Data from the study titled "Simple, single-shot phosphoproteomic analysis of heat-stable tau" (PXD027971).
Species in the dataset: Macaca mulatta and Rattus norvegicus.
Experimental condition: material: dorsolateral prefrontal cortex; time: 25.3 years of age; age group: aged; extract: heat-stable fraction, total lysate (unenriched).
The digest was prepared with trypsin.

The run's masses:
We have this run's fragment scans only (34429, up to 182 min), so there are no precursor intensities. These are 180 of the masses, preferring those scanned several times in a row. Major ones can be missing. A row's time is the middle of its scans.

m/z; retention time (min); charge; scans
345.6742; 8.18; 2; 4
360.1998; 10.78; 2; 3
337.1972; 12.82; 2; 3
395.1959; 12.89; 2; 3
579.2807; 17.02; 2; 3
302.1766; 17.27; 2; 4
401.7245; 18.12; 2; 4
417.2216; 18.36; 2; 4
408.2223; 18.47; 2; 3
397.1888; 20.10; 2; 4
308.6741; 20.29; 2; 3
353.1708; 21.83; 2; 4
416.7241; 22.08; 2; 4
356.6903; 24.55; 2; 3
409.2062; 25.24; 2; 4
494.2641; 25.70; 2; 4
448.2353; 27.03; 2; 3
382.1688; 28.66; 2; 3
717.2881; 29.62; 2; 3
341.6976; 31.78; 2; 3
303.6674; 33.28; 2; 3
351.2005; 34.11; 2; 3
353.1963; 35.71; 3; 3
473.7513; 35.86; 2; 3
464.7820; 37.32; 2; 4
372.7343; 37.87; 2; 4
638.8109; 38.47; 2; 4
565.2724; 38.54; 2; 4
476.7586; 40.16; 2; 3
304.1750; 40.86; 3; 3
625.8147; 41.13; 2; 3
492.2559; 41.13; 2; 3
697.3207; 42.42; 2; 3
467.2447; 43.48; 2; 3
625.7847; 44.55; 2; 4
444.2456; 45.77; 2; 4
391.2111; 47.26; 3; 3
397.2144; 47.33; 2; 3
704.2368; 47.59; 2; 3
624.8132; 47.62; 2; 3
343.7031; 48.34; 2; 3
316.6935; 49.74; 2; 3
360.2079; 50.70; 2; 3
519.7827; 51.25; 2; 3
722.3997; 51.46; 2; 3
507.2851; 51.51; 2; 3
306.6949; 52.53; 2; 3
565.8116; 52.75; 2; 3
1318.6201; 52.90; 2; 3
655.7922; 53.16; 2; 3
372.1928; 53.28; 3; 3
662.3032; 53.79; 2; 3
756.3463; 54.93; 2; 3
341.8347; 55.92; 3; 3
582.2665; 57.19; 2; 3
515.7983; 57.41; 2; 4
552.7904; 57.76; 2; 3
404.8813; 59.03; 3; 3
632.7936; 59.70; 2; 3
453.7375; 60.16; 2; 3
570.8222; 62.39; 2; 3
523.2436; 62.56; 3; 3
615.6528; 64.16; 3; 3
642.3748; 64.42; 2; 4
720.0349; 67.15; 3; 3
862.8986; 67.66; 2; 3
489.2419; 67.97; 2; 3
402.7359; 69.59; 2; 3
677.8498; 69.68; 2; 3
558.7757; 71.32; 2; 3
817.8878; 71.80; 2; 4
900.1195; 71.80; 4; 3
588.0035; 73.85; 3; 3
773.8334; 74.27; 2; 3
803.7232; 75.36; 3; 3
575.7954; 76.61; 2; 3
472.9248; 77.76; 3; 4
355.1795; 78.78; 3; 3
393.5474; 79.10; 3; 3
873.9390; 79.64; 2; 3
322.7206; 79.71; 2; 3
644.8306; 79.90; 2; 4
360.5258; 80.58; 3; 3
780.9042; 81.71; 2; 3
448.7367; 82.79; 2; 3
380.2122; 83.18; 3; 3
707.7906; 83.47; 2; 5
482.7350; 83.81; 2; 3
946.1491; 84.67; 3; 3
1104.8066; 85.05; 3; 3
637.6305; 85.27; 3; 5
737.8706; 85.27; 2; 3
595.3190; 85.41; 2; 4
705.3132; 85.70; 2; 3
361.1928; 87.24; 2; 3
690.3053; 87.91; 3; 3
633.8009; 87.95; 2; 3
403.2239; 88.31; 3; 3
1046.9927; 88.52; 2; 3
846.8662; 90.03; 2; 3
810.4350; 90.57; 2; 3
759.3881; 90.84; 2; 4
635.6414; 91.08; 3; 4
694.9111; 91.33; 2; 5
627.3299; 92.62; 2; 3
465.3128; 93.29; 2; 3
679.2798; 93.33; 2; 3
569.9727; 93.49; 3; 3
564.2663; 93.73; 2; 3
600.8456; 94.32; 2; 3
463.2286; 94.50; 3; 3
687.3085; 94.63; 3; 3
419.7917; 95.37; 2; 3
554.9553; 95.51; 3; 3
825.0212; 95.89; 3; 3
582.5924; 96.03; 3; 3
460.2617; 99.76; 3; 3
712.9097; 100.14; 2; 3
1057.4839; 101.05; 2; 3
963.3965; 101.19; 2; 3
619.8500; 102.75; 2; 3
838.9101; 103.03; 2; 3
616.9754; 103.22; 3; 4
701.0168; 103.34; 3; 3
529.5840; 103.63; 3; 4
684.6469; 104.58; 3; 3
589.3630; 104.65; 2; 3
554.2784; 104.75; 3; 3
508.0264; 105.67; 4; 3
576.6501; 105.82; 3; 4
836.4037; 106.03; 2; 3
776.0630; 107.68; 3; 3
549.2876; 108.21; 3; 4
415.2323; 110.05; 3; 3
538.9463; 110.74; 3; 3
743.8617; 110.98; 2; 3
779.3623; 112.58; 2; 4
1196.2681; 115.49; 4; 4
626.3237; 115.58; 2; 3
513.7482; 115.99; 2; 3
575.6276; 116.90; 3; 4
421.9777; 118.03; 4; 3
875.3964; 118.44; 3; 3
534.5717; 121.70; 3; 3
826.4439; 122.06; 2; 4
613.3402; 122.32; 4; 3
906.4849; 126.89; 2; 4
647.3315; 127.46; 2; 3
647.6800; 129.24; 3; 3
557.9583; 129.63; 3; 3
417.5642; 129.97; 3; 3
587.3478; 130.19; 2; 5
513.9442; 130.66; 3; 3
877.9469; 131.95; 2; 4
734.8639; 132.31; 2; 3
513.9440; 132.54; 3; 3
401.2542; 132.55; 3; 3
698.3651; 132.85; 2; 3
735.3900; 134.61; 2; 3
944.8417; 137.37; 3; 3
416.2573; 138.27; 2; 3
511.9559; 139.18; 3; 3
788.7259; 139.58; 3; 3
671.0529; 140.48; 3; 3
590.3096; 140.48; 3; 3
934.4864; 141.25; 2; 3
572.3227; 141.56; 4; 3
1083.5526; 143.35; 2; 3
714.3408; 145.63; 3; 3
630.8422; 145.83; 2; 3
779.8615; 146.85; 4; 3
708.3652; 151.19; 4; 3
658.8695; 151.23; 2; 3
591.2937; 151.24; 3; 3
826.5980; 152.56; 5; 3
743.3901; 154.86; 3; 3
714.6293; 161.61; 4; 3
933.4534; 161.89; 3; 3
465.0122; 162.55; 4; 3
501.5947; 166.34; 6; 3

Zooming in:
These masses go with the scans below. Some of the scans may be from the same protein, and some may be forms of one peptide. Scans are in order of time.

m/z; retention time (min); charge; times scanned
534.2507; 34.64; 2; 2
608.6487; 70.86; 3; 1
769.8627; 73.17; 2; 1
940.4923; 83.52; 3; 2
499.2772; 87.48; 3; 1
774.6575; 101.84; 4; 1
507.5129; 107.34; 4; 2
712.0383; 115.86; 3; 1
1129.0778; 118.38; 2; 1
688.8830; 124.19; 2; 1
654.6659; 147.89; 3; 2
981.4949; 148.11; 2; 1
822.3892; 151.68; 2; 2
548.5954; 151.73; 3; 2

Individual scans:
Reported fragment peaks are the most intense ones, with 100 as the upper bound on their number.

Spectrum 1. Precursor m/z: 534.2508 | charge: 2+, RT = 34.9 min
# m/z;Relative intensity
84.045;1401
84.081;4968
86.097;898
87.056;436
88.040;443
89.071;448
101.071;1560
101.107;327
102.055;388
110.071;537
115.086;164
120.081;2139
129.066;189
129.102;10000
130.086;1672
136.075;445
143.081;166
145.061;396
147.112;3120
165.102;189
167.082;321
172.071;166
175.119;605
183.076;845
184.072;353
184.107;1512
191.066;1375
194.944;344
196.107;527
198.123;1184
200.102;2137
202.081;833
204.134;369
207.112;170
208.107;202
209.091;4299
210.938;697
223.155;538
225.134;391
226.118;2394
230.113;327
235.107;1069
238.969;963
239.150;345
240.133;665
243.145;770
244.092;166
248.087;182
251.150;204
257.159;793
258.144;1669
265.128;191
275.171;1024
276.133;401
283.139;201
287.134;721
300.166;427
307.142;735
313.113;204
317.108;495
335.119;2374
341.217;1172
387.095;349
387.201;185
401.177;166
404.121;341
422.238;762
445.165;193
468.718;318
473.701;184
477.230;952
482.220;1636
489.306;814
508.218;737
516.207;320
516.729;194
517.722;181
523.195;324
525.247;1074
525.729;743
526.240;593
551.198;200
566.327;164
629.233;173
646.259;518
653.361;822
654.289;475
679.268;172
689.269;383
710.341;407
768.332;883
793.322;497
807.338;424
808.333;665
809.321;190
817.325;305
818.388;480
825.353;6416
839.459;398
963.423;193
Proposed sequence: NKGNECFQK (very strong)
Annotation: 147.112 y1 | 275.171 y2 | 422.238 y3 | 525.247 y4 | 654.289 y5 | 768.332 y6 | 825.353 y7 | 477.230 y8++ | 243.145 b2 | 300.166 b3 | 646.259 b6 | 793.322 b7 | 129.102 y1-H2O | 130.086 y1-NH3 | 257.159 y2-H2O | 258.144 y2-NH3 | 508.218 y4-NH3 | 807.338 y7-H2O | 808.333 y7-NH3 | 468.718 y8-NH3++ | 225.134 b2-H2O | 226.118 b2-NH3 | 283.139 b3-NH3 | 629.233 b6-NH3 | 87.056 a1 | 404.121 internal GNEC | 84.045 imm E-H2O | 84.081 imm K-NH3 | 101.071 imm Q | 101.107 imm K | 102.055 imm E | 120.081 imm F

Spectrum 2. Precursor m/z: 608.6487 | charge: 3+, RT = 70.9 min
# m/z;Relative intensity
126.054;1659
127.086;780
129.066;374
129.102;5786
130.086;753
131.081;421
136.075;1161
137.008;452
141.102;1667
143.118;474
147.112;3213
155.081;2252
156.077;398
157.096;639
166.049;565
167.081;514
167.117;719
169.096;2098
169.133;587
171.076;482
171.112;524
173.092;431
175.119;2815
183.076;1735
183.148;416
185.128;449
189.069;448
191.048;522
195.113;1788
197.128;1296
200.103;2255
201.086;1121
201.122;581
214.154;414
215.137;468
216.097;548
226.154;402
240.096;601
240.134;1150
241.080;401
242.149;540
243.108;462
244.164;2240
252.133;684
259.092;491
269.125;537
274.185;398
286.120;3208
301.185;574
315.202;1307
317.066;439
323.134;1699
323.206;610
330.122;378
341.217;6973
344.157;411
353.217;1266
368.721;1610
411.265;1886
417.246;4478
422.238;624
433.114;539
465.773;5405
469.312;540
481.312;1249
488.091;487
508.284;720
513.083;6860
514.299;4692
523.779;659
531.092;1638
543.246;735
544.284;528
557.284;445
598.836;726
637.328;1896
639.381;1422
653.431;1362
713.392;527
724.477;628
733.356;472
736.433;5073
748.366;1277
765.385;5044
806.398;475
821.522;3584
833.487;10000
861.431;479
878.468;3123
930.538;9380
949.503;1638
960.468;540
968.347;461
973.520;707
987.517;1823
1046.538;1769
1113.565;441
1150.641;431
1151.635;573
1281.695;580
Proposed sequence: AQTNQMAEEPAALKPPK (very strong)
Annotation: 147.112 y1 | 244.164 y2 | 341.217 y3 | 171.112 y3++ | 469.312 y4 | 653.431 y6 | 724.477 y7 | 821.522 y8 | 411.265 y8++ | 1150.641 y11 | 1281.695 y12 | 200.103 b2 | 543.246 b5 | 129.102 y1-H2O | 130.086 y1-NH3 | 226.154 y2-H2O | 323.206 y3-H2O | 183.076 b2-NH3 | 733.356 b14-H2O++ | 1151.635 y11 isotope
Probable second peptide in the scan: NGPALQEAYVR (2+, m/z 609.32): 175.119 y1 | 269.125 b3 | 274.185 y2 | 508.284 y4 | 637.328 y5 | 765.385 y6 | 878.468 y7 | 949.503 y8

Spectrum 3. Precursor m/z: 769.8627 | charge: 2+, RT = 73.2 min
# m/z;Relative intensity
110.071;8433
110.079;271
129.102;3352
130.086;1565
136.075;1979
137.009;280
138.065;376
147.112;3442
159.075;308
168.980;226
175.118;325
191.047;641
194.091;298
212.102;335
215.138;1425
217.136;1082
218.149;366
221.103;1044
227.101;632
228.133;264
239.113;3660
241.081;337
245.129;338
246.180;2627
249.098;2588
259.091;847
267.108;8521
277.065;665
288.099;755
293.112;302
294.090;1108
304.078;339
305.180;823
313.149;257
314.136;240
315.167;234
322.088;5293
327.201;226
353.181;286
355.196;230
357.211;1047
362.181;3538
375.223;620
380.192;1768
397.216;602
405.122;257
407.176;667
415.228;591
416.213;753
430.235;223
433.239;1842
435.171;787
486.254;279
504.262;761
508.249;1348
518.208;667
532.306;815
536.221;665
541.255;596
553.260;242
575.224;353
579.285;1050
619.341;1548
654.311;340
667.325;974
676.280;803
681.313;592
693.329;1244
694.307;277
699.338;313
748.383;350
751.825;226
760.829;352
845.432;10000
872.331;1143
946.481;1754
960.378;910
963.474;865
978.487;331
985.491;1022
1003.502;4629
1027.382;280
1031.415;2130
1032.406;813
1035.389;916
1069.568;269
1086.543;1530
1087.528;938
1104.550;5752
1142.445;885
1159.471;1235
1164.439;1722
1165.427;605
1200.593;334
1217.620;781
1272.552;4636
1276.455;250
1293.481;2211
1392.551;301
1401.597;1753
Proposed sequence: SCMLTGTPESVQSAK (very strong)
Annotation: 147.112 y1 | 218.149 y2 | 305.180 y3 | 433.239 y4 | 532.306 y5 | 619.341 y6 | 748.383 y7 | 845.432 y8 | 946.481 y9 | 1003.502 y10 | 1104.550 y11 | 191.047 b2 | 322.088 b3 | 435.171 b4 | 536.221 b5 | 129.102 y1-H2O | 130.086 y1-NH3 | 415.228 y4-H2O | 416.213 y4-NH3 | 985.491 y10-H2O | 1086.543 y11-H2O | 1087.528 y11-NH3 | 304.078 b3-H2O | 518.208 b5-H2O | 575.224 b6-H2O | 676.280 b7-H2O | 294.090 a3 | 407.176 a4 | 314.136 internal PES | 315.167 internal SVQ

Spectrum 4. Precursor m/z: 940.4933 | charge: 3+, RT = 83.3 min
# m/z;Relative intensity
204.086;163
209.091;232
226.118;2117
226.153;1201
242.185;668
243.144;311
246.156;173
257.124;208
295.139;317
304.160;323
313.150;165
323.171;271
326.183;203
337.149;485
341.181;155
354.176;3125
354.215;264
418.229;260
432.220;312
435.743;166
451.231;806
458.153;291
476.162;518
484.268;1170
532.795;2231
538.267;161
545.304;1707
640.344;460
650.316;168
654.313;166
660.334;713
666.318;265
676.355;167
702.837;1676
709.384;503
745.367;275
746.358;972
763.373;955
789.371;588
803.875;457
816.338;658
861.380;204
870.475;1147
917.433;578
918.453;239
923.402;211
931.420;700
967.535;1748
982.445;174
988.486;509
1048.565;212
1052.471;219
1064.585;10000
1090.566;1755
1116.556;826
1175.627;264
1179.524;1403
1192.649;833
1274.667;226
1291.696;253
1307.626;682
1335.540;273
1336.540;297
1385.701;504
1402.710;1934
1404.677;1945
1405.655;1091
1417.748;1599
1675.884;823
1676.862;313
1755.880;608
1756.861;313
Proposed sequence: [Acetyl]-MLKPQPPQQPSQPQQPPPTQQAVAR (strong)
Annotation: 246.156 y2 | 870.475 y8 | 435.743 y8++ | 967.535 y9 | 484.268 y9++ | 1064.585 y10 | 532.795 y10++ | 1192.649 y11 | 1417.748 y13 | 709.384 y13++ | 640.344 b5 | 1090.566 b9 | 1274.667 b11 | 1402.710 b12 | 1755.880 b15 | 1175.627 y11-NH3 | 1385.701 b12-NH3 | 918.453 b16-NH3++ | 226.118 internal PQ | 226.153 internal KP | 242.185 internal LK | 257.124 internal QQ | 295.139 internal QPS-H2O | 313.150 internal QPS | 323.171 internal PQP | 354.176 internal PQQ | 354.215 internal KPQ | 451.231 internal QPPQ | 666.318 internal PQQPSQ
Probable second peptide in the scan: GTDDSPKDFQEDLQER (2+, m/z 940.42): 304.160 y2 | 432.220 y3 | 476.162 b5 | 545.304 y4 | 660.334 y5 | 789.371 y6 | 816.338 b8 | 917.433 y7 | 1179.524 y9 | 1307.626 y10 | 1404.677 y11

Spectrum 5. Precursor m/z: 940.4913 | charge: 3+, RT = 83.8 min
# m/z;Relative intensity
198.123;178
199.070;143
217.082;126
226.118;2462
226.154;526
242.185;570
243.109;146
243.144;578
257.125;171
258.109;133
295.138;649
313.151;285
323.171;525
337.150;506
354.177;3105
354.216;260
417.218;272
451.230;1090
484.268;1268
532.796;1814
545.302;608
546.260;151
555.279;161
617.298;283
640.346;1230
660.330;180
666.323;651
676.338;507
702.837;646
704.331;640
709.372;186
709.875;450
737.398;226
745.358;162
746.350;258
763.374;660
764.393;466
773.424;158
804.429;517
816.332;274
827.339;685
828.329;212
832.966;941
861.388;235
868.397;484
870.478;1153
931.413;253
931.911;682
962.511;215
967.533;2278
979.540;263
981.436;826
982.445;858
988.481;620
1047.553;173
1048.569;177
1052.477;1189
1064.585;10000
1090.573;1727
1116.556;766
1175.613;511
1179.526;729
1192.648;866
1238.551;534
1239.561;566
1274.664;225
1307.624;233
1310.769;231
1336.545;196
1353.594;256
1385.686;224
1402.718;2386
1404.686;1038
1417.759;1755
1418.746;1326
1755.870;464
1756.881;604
The same precursor as scan 4. Recurring here: scan 4's y8, y9, y9++, y10, y10++, y11, y13 and y13++.
Proposed sequence: [Acetyl]-MLKPQPPQQPSQPQQPPPTQQAVAR (strong)
Annotation: 773.424 y7 | 870.478 y8 | 967.533 y9 | 484.268 y9++ | 1064.585 y10 | 532.796 y10++ | 1192.648 y11 | 1417.759 y13 | 709.372 y13++ | 640.346 b5 | 737.398 b6 | 962.511 b8 | 1090.573 b9 | 1274.664 b11 | 1402.718 b12 | 1755.870 b15 | 1047.553 y10-NH3 | 1175.613 y11-NH3 | 764.393 y14-H2O++ | 1385.686 b12-NH3 | 198.123 internal PQ-CO | 226.118 internal PQ | 226.154 internal KP | 242.185 internal LK | 257.125 internal QQ | 295.138 internal QPS-H2O | 313.151 internal QPS | 323.171 internal PQP | 354.177 internal PQQ | 451.230 internal QPPQ | 666.323 internal PQQPSQ | 676.338 internal PQPPQQ | 1756.881 b15 isotope

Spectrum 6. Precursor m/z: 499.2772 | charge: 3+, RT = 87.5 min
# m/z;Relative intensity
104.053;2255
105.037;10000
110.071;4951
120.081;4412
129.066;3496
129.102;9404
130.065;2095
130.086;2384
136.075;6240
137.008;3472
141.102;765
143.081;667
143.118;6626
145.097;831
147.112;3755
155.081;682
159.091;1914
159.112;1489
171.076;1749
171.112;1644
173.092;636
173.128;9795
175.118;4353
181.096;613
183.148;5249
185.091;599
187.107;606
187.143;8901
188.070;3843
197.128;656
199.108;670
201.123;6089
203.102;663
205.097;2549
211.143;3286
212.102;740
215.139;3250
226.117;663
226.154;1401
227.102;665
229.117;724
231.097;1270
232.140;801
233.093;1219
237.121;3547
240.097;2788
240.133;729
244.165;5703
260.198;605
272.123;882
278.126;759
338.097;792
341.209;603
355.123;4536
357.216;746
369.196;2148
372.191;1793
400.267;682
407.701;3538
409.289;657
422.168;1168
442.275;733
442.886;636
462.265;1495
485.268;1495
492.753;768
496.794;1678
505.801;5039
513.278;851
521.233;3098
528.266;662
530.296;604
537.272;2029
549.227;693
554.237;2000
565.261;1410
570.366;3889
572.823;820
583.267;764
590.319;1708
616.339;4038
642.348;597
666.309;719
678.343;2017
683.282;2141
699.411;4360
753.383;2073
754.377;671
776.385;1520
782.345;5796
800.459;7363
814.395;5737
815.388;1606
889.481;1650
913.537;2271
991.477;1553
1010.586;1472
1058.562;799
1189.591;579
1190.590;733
Proposed sequence: EQDLPLTEAVRPK (very strong)
Annotation: 147.112 y1 | 244.165 y2 | 400.267 y3 | 570.366 y5 | 699.411 y6 | 800.459 y7 | 913.537 y8 | 1010.586 y9 | 505.801 y9++ | 583.267 b5 | 129.102 y1-H2O | 130.086 y1-NH3 | 226.154 y2-H2O | 341.209 y6-H2O++ | 496.794 y9-H2O++ | 240.097 b2-H2O | 355.123 b3-H2O | 565.261 b5-H2O | 678.343 b6-H2O

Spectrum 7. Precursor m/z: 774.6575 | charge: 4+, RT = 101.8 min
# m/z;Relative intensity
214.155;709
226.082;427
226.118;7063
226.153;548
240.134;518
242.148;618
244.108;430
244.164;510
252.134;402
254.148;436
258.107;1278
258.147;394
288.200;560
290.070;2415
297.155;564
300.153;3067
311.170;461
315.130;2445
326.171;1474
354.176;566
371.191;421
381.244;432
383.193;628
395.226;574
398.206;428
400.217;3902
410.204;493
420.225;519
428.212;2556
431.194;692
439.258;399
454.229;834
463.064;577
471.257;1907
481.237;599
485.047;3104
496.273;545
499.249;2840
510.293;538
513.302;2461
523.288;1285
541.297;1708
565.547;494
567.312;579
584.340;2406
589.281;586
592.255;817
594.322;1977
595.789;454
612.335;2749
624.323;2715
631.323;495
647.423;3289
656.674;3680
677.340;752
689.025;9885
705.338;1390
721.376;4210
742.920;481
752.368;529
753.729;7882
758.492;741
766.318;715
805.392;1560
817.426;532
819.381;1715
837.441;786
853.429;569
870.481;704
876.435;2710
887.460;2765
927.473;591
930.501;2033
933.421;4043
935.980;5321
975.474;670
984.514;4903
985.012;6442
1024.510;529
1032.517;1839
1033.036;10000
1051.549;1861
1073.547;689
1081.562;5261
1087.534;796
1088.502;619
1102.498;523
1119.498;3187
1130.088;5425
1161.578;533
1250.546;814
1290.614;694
Proposed sequence: GAEGILAPQPPPPPPQQHQERPGAAAIGSAR (strong)
Annotation: 870.481 y10 | 887.460 y17++ | 935.980 y18++ | 624.323 y18+++ | 984.514 y19++ | 656.674 y19+++ | 1033.036 y20++ | 689.025 y20+++ | 1081.562 y21++ | 721.376 y21+++ | 1130.088 y22++ | 753.729 y22+++ | 258.107 b3 | 315.130 b4 | 428.212 b5 | 541.297 b6 | 612.335 b7 | 837.441 b9 | 927.473 y18-NH3++ | 410.204 b5-H2O | 523.288 b6-H2O | 594.322 b7-H2O | 400.217 a5 | 513.302 a6 | 584.340 a7 | 226.118 internal PQ | 240.134 internal IGS-H2O | 242.148 internal AIG | 258.147 internal IGS | 297.155 internal APQ | 300.153 internal EGI | 354.176 internal PQQ | 371.191 internal AEGI | 420.225 internal PQPP | 985.012 y19++ isotope

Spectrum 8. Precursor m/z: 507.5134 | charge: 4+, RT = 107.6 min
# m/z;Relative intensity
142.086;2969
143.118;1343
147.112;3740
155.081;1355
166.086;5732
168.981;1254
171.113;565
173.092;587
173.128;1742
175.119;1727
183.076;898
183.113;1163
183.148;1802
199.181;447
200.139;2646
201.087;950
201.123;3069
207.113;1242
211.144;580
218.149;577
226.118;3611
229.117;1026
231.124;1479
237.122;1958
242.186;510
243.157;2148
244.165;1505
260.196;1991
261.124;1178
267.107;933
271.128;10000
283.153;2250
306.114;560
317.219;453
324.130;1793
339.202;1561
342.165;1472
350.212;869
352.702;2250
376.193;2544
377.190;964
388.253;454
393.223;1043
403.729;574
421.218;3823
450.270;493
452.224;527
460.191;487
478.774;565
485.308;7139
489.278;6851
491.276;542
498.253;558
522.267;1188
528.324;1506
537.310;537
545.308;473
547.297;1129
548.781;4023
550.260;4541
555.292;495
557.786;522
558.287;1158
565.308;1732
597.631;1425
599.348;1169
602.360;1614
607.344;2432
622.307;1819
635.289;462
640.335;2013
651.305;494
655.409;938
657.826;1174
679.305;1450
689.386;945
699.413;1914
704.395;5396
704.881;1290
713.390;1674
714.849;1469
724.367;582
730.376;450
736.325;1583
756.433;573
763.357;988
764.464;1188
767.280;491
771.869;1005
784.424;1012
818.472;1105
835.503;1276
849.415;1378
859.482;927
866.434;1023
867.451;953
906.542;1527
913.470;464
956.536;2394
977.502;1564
Proposed sequence: RTYEEGLKHEANNPQLK (very strong)
Annotation: 147.112 y1 | 260.196 y2 | 388.253 y3 | 485.308 y4 | 243.157 y4++ | 599.348 y5 | 713.390 y6 | 784.424 y7 | 913.470 y8 | 421.218 b3 | 550.260 b4 | 679.305 b5 | 736.325 b6 | 849.415 b7 | 977.502 b8 | 557.786 b9++ | 622.307 b10++ | 657.826 b11++ | 714.849 b12++ | 771.869 b13++ | 242.186 y2-H2O | 730.376 y13-H2O++ | 548.781 b9-H2O++ | 763.357 b13-NH3++ | 393.223 a3 | 522.267 a4 | 651.305 a5 | 339.202 internal PQL

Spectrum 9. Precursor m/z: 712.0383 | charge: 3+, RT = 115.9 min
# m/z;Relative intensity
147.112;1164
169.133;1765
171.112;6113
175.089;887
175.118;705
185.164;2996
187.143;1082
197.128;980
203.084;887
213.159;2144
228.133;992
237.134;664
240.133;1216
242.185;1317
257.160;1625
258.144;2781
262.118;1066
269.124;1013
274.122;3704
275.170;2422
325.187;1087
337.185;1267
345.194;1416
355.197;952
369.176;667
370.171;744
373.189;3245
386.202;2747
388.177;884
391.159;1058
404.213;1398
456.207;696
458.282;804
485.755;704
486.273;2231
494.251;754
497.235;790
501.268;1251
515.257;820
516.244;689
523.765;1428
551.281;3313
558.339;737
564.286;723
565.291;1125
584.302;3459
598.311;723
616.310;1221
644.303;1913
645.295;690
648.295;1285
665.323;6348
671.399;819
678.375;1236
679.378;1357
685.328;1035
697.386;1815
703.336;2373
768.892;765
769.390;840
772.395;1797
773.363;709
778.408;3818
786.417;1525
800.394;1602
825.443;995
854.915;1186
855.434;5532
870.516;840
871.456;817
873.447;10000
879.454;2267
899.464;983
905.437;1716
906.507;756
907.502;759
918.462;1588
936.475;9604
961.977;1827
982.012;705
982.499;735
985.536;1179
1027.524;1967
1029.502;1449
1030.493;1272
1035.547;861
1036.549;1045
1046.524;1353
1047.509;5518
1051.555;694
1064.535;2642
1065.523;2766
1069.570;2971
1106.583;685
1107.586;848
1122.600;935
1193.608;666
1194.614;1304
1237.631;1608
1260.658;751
Proposed sequence: none found

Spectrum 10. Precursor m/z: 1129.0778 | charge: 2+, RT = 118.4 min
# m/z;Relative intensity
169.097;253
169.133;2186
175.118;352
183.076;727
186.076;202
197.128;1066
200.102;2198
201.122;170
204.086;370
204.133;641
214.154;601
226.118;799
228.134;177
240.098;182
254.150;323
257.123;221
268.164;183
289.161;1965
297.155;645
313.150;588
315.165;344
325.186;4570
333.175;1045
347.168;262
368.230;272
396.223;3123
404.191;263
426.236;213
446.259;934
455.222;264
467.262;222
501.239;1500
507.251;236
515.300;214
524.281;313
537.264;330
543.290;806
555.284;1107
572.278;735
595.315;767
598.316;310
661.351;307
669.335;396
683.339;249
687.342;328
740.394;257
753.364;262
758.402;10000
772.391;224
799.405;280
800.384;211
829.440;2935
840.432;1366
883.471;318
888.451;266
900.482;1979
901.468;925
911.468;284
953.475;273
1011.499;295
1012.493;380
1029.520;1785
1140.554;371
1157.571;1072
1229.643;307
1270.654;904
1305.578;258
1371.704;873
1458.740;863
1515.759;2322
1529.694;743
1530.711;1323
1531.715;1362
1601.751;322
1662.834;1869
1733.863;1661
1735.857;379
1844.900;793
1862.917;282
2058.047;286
Proposed sequence: AQPVQAFGSTLQEAAPSQLEGK (very strong)
Annotation: 204.133 y2 | 333.175 y3 | 446.259 y4 | 661.351 y6 | 758.402 y7 | 829.440 y8 | 900.482 y9 | 1029.520 y10 | 1157.571 y11 | 1270.654 y12 | 1371.704 y13 | 1458.740 y14 | 1515.759 y15 | 1662.834 y16 | 1733.863 y17 | 2058.047 y20 | 200.102 b2 | 297.155 b3 | 396.223 b4 | 524.281 b5 | 595.315 b6 | 799.405 b8 | 315.165 y3-H2O | 740.394 y7-H2O | 1011.499 y10-H2O | 1012.493 y10-NH3 | 1140.554 y11-NH3 | 1844.900 y18-NH3 | 183.076 b2-NH3 | 507.251 b5-NH3 | 368.230 a4 | 169.097 internal AP | 169.133 internal PV-CO | 197.128 internal PV | 226.118 internal QP | 228.134 internal VQ | 313.150 internal PSQ | 325.186 internal QPV | 347.168 internal QAF | 426.236 internal PSQL | 543.290 internal PVQAF
Probable second peptide in the scan: VEQQLSDLDTPVQETVAPQGQDMTSIAPDNR (3+, m/z 1128.21): 175.118 y1 | 289.161 y2 | 404.191 y3 | 501.239 y4 | 572.278 y5 | 598.316 b5 | 772.391 y7 | 1529.694 y14

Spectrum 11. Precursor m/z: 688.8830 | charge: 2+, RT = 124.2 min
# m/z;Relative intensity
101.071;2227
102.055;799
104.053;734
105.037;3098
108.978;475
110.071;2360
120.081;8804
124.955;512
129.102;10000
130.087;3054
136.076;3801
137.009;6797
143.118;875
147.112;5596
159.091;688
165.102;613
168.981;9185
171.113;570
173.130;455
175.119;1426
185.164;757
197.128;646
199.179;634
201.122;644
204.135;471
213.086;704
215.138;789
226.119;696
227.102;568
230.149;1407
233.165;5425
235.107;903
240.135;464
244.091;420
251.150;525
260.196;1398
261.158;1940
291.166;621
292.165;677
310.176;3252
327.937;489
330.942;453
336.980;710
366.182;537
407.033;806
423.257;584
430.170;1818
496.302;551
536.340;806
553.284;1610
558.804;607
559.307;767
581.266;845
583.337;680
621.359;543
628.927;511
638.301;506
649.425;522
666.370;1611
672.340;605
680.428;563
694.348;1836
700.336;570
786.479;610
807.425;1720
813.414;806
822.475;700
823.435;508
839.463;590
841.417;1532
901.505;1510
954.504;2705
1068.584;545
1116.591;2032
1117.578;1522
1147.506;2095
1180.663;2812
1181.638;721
Proposed sequence: LFSQDHLLIYK (very strong)
Annotation: 147.112 y1 | 310.176 y2 | 423.257 y3 | 536.340 y4 | 649.425 y5 | 786.479 y6 | 901.505 y7 | 1116.591 y9 | 558.804 y9++ | 261.158 b2 | 841.417 b7 | 954.504 b8 | 129.102 y1-H2O | 130.087 y1-NH3 | 292.165 y2-H2O | 233.165 a2 | 101.071 imm Q | 110.071 imm H | 120.081 imm F | 136.076 imm Y | 559.307 y9++ isotope

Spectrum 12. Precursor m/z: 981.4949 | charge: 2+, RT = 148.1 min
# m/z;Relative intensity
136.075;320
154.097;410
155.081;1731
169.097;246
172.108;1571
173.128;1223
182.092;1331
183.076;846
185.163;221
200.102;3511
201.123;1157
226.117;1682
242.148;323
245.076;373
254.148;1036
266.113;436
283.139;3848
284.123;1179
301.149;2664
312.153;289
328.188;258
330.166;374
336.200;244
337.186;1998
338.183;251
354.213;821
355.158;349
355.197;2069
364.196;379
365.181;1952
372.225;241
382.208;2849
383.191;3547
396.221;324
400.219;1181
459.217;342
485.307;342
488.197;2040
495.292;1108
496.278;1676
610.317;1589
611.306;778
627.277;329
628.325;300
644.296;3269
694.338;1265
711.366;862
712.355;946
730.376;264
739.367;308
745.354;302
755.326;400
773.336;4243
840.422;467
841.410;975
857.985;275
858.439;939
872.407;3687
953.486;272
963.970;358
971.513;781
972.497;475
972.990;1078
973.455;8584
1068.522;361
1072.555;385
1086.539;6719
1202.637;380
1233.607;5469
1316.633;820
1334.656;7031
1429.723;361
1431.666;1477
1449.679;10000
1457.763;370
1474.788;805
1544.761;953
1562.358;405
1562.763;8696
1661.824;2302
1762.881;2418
Proposed sequence: QATVLDTFLTVERPQED (very strong)
Annotation: 488.197 y4 | 644.296 y5 | 773.336 y6 | 872.407 y7 | 973.455 y8 | 1086.539 y9 | 1233.607 y10 | 1334.656 y11 | 1449.679 y12 | 1562.763 y13 | 1661.824 y14 | 1762.881 y15 | 200.102 b2 | 301.149 b3 | 400.219 b4 | 628.325 b6 | 1474.788 b13 | 245.076 y2-H2O | 627.277 y5-NH3 | 755.326 y6-H2O | 1068.522 y9-H2O | 1316.633 y11-H2O | 1431.666 y12-H2O | 1544.761 y13-H2O | 182.092 b2-H2O | 183.076 b2-NH3 | 283.139 b3-H2O | 284.123 b3-NH3 | 382.208 b4-H2O | 383.191 b4-NH3 | 495.292 b5-H2O | 496.278 b5-NH3 | 610.317 b6-H2O | 611.306 b6-NH3 | 711.366 b7-H2O | 712.355 b7-NH3 | 858.439 b8-H2O | 971.513 b9-H2O | 1072.555 b10-H2O | 1457.763 b13-NH3 | 172.108 a2 | 372.225 a4 | 173.128 internal TV-CO | 201.123 internal TV | 226.117 internal PQ | 312.153 internal LDT-H2O | 328.188 internal VLD | 330.166 internal LDT | 355.158 internal PQE

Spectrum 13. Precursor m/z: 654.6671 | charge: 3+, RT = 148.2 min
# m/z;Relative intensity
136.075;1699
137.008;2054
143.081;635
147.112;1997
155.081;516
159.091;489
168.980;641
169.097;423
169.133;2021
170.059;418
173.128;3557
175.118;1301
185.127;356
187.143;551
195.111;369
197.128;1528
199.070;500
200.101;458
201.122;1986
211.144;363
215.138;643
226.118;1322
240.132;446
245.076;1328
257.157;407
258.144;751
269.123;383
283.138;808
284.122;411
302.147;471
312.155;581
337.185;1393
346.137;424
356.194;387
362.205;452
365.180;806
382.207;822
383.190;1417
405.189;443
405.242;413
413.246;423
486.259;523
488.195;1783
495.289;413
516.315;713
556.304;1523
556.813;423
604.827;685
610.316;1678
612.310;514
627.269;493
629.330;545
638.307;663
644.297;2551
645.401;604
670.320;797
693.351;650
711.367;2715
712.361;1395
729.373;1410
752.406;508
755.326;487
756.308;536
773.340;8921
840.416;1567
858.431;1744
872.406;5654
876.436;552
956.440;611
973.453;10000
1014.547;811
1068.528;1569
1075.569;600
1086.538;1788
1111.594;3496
The same neutral mass as scan 12, in a different charge state and at about the same time. Recurring here: scan 12's b2, y4, y5, y6, y7, y8 and y9.
Proposed sequence: QATVLDTFLTVERPQED (very strong)
Annotation: 488.195 y4 | 644.297 y5 | 773.340 y6 | 872.406 y7 | 973.453 y8 | 1086.538 y9 | 200.101 b2 | 729.373 b7 | 876.436 b8 | 245.076 y2-H2O | 627.269 y5-NH3 | 755.326 y6-H2O | 756.308 y6-NH3 | 1068.528 y9-H2O | 283.138 b3-H2O | 284.122 b3-NH3 | 382.207 b4-H2O | 383.190 b4-NH3 | 495.289 b5-H2O | 610.316 b6-H2O | 711.367 b7-H2O | 858.431 b8-H2O | 173.128 internal TV-CO | 187.143 internal LT-CO | 197.128 internal LT-H2O | 201.122 internal TV | 215.138 internal LT | 226.118 internal PQ | 362.205 internal TFL

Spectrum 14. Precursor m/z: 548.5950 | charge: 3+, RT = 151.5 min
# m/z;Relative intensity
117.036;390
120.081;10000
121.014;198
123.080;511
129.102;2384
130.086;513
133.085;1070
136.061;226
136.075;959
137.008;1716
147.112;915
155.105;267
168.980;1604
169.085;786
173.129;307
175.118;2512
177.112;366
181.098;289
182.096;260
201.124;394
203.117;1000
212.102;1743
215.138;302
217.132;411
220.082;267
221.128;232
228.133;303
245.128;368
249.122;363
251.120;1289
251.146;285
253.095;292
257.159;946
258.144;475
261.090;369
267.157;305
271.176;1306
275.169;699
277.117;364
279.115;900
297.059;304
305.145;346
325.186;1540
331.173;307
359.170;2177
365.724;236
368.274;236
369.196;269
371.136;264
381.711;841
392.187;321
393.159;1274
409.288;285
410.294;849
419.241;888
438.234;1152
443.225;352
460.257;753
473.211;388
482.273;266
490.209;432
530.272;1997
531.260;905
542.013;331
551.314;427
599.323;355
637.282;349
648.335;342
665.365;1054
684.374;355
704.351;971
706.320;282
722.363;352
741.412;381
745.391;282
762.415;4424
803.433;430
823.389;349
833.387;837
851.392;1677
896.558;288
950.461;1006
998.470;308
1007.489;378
Proposed sequence: FMNPFNMPNLYQK (very strong)
Annotation: 147.112 y1 | 275.169 y2 | 438.234 y3 | 551.314 y4 | 665.365 y5 | 762.415 y6 | 381.711 y6++ | 1007.489 y8 | 279.115 b2 | 393.159 b3 | 490.209 b4 | 637.282 b5 | 129.102 y1-H2O | 130.086 y1-NH3 | 257.159 y2-H2O | 258.144 y2-NH3 | 648.335 y5-NH3 | 745.391 y6-NH3 | 251.120 a2 | 325.186 internal PNL | 359.170 internal NPF | 473.211 internal NPFN | 120.081 imm F | 136.075 imm Y

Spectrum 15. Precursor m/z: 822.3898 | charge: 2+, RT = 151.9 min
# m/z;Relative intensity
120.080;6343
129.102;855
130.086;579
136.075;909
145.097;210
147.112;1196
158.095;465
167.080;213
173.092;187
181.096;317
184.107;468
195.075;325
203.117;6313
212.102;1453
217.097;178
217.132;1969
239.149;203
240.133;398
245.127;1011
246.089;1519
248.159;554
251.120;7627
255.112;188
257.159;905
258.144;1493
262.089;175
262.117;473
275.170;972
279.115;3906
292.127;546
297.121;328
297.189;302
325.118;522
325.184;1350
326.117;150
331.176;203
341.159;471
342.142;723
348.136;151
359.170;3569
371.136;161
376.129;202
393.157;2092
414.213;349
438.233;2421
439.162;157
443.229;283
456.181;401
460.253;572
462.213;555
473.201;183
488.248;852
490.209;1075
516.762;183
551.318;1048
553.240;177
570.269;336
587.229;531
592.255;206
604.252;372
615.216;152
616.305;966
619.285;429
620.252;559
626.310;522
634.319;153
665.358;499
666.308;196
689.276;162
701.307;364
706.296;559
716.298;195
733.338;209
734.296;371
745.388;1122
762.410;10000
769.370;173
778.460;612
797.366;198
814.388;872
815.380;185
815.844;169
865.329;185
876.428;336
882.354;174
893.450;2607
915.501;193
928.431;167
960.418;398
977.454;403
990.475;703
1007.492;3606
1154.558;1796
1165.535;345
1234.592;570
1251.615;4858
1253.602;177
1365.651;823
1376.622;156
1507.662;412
Same neutral mass as scan 14, in a different charge state and at about the same time. Shared peaks include that scan's b4, y1, y2, y3, y4, y5, y6 and y8.
Proposed sequence: FMNPFNMPNLYQK (very strong)
Annotation: 147.112 y1 | 275.170 y2 | 438.233 y3 | 551.318 y4 | 665.358 y5 | 762.410 y6 | 893.450 y7 | 1007.492 y8 | 1154.558 y9 | 1251.615 y10 | 626.310 y10++ | 1365.651 y11 | 279.115 b2 | 393.157 b3 | 490.209 b4 | 882.354 b7 | 129.102 y1-H2O | 130.086 y1-NH3 | 257.159 y2-H2O | 258.144 y2-NH3 | 745.388 y6-NH3 | 876.428 y7-NH3 | 990.475 y8-NH3 | 1234.592 y10-NH3 | 376.129 b3-NH3 | 620.252 b5-NH3 | 734.296 b6-NH3 | 865.329 b7-NH3 | 251.120 a2 | 462.213 a4 | 184.107 internal NP-CO | 212.102 internal NP | 217.132 internal PF-CO | 245.127 internal PF | 246.089 internal MN | 262.117 internal FN | 292.127 internal YQ | 325.184 internal PNL | 359.170 internal NPF | 488.248 internal PNLY | 616.305 internal PNLYQ | 701.307 internal PFNMPN | 120.080 imm F | 136.075 imm Y

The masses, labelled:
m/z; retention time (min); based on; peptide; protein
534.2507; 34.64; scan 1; NKGNECFQK; STIP1
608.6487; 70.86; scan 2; AQTNQMAEEPAALKPPK; Putative monooxygenase p33MONOX (A0A1D5QAK4)
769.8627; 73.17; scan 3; SCMLTGTPESVQSAK; FUBP1
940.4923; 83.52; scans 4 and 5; [Acetyl]-MLKPQPPQQPSQPQQPPPTQQAVAR; ATXN2L
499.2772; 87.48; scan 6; EQDLPLTEAVRPK; SYAP1
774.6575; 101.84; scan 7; GAEGILAPQPPPPPPQQHQERPGAAAIGSAR; ATXN2L
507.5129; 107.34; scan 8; RTYEEGLKHEANNPQLK; STIP1
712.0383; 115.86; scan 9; unassigned; -
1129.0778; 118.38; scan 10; AQPVQAFGSTLQEAAPSQLEGK; C1orf198
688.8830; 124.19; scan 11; LFSQDHLLIYK; NUDT9
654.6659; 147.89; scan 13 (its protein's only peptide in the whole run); QATVLDTFLTVERPQED; DBNDD1 (rests on one peptide)
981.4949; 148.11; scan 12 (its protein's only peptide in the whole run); QATVLDTFLTVERPQED; DBNDD1 (rests on one peptide)
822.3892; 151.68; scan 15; FMNPFNMPNLYQK; STIP1
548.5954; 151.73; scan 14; FMNPFNMPNLYQK; STIP1

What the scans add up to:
- Scans 1, 8, 14 and 15: 3 peptides of Stress-induced-phosphoprotein 1 (STIP1, H9FP55). These scans cover residues 93-109, 124-136 and 365-373 of its 543 residues.
- Scans 4, 5 and 7: 2 peptides of Ataxin 2 like (ATXN2L, A0A5F8AD48). These scans cover residues 1-25 and 72-102 of its 1099 residues.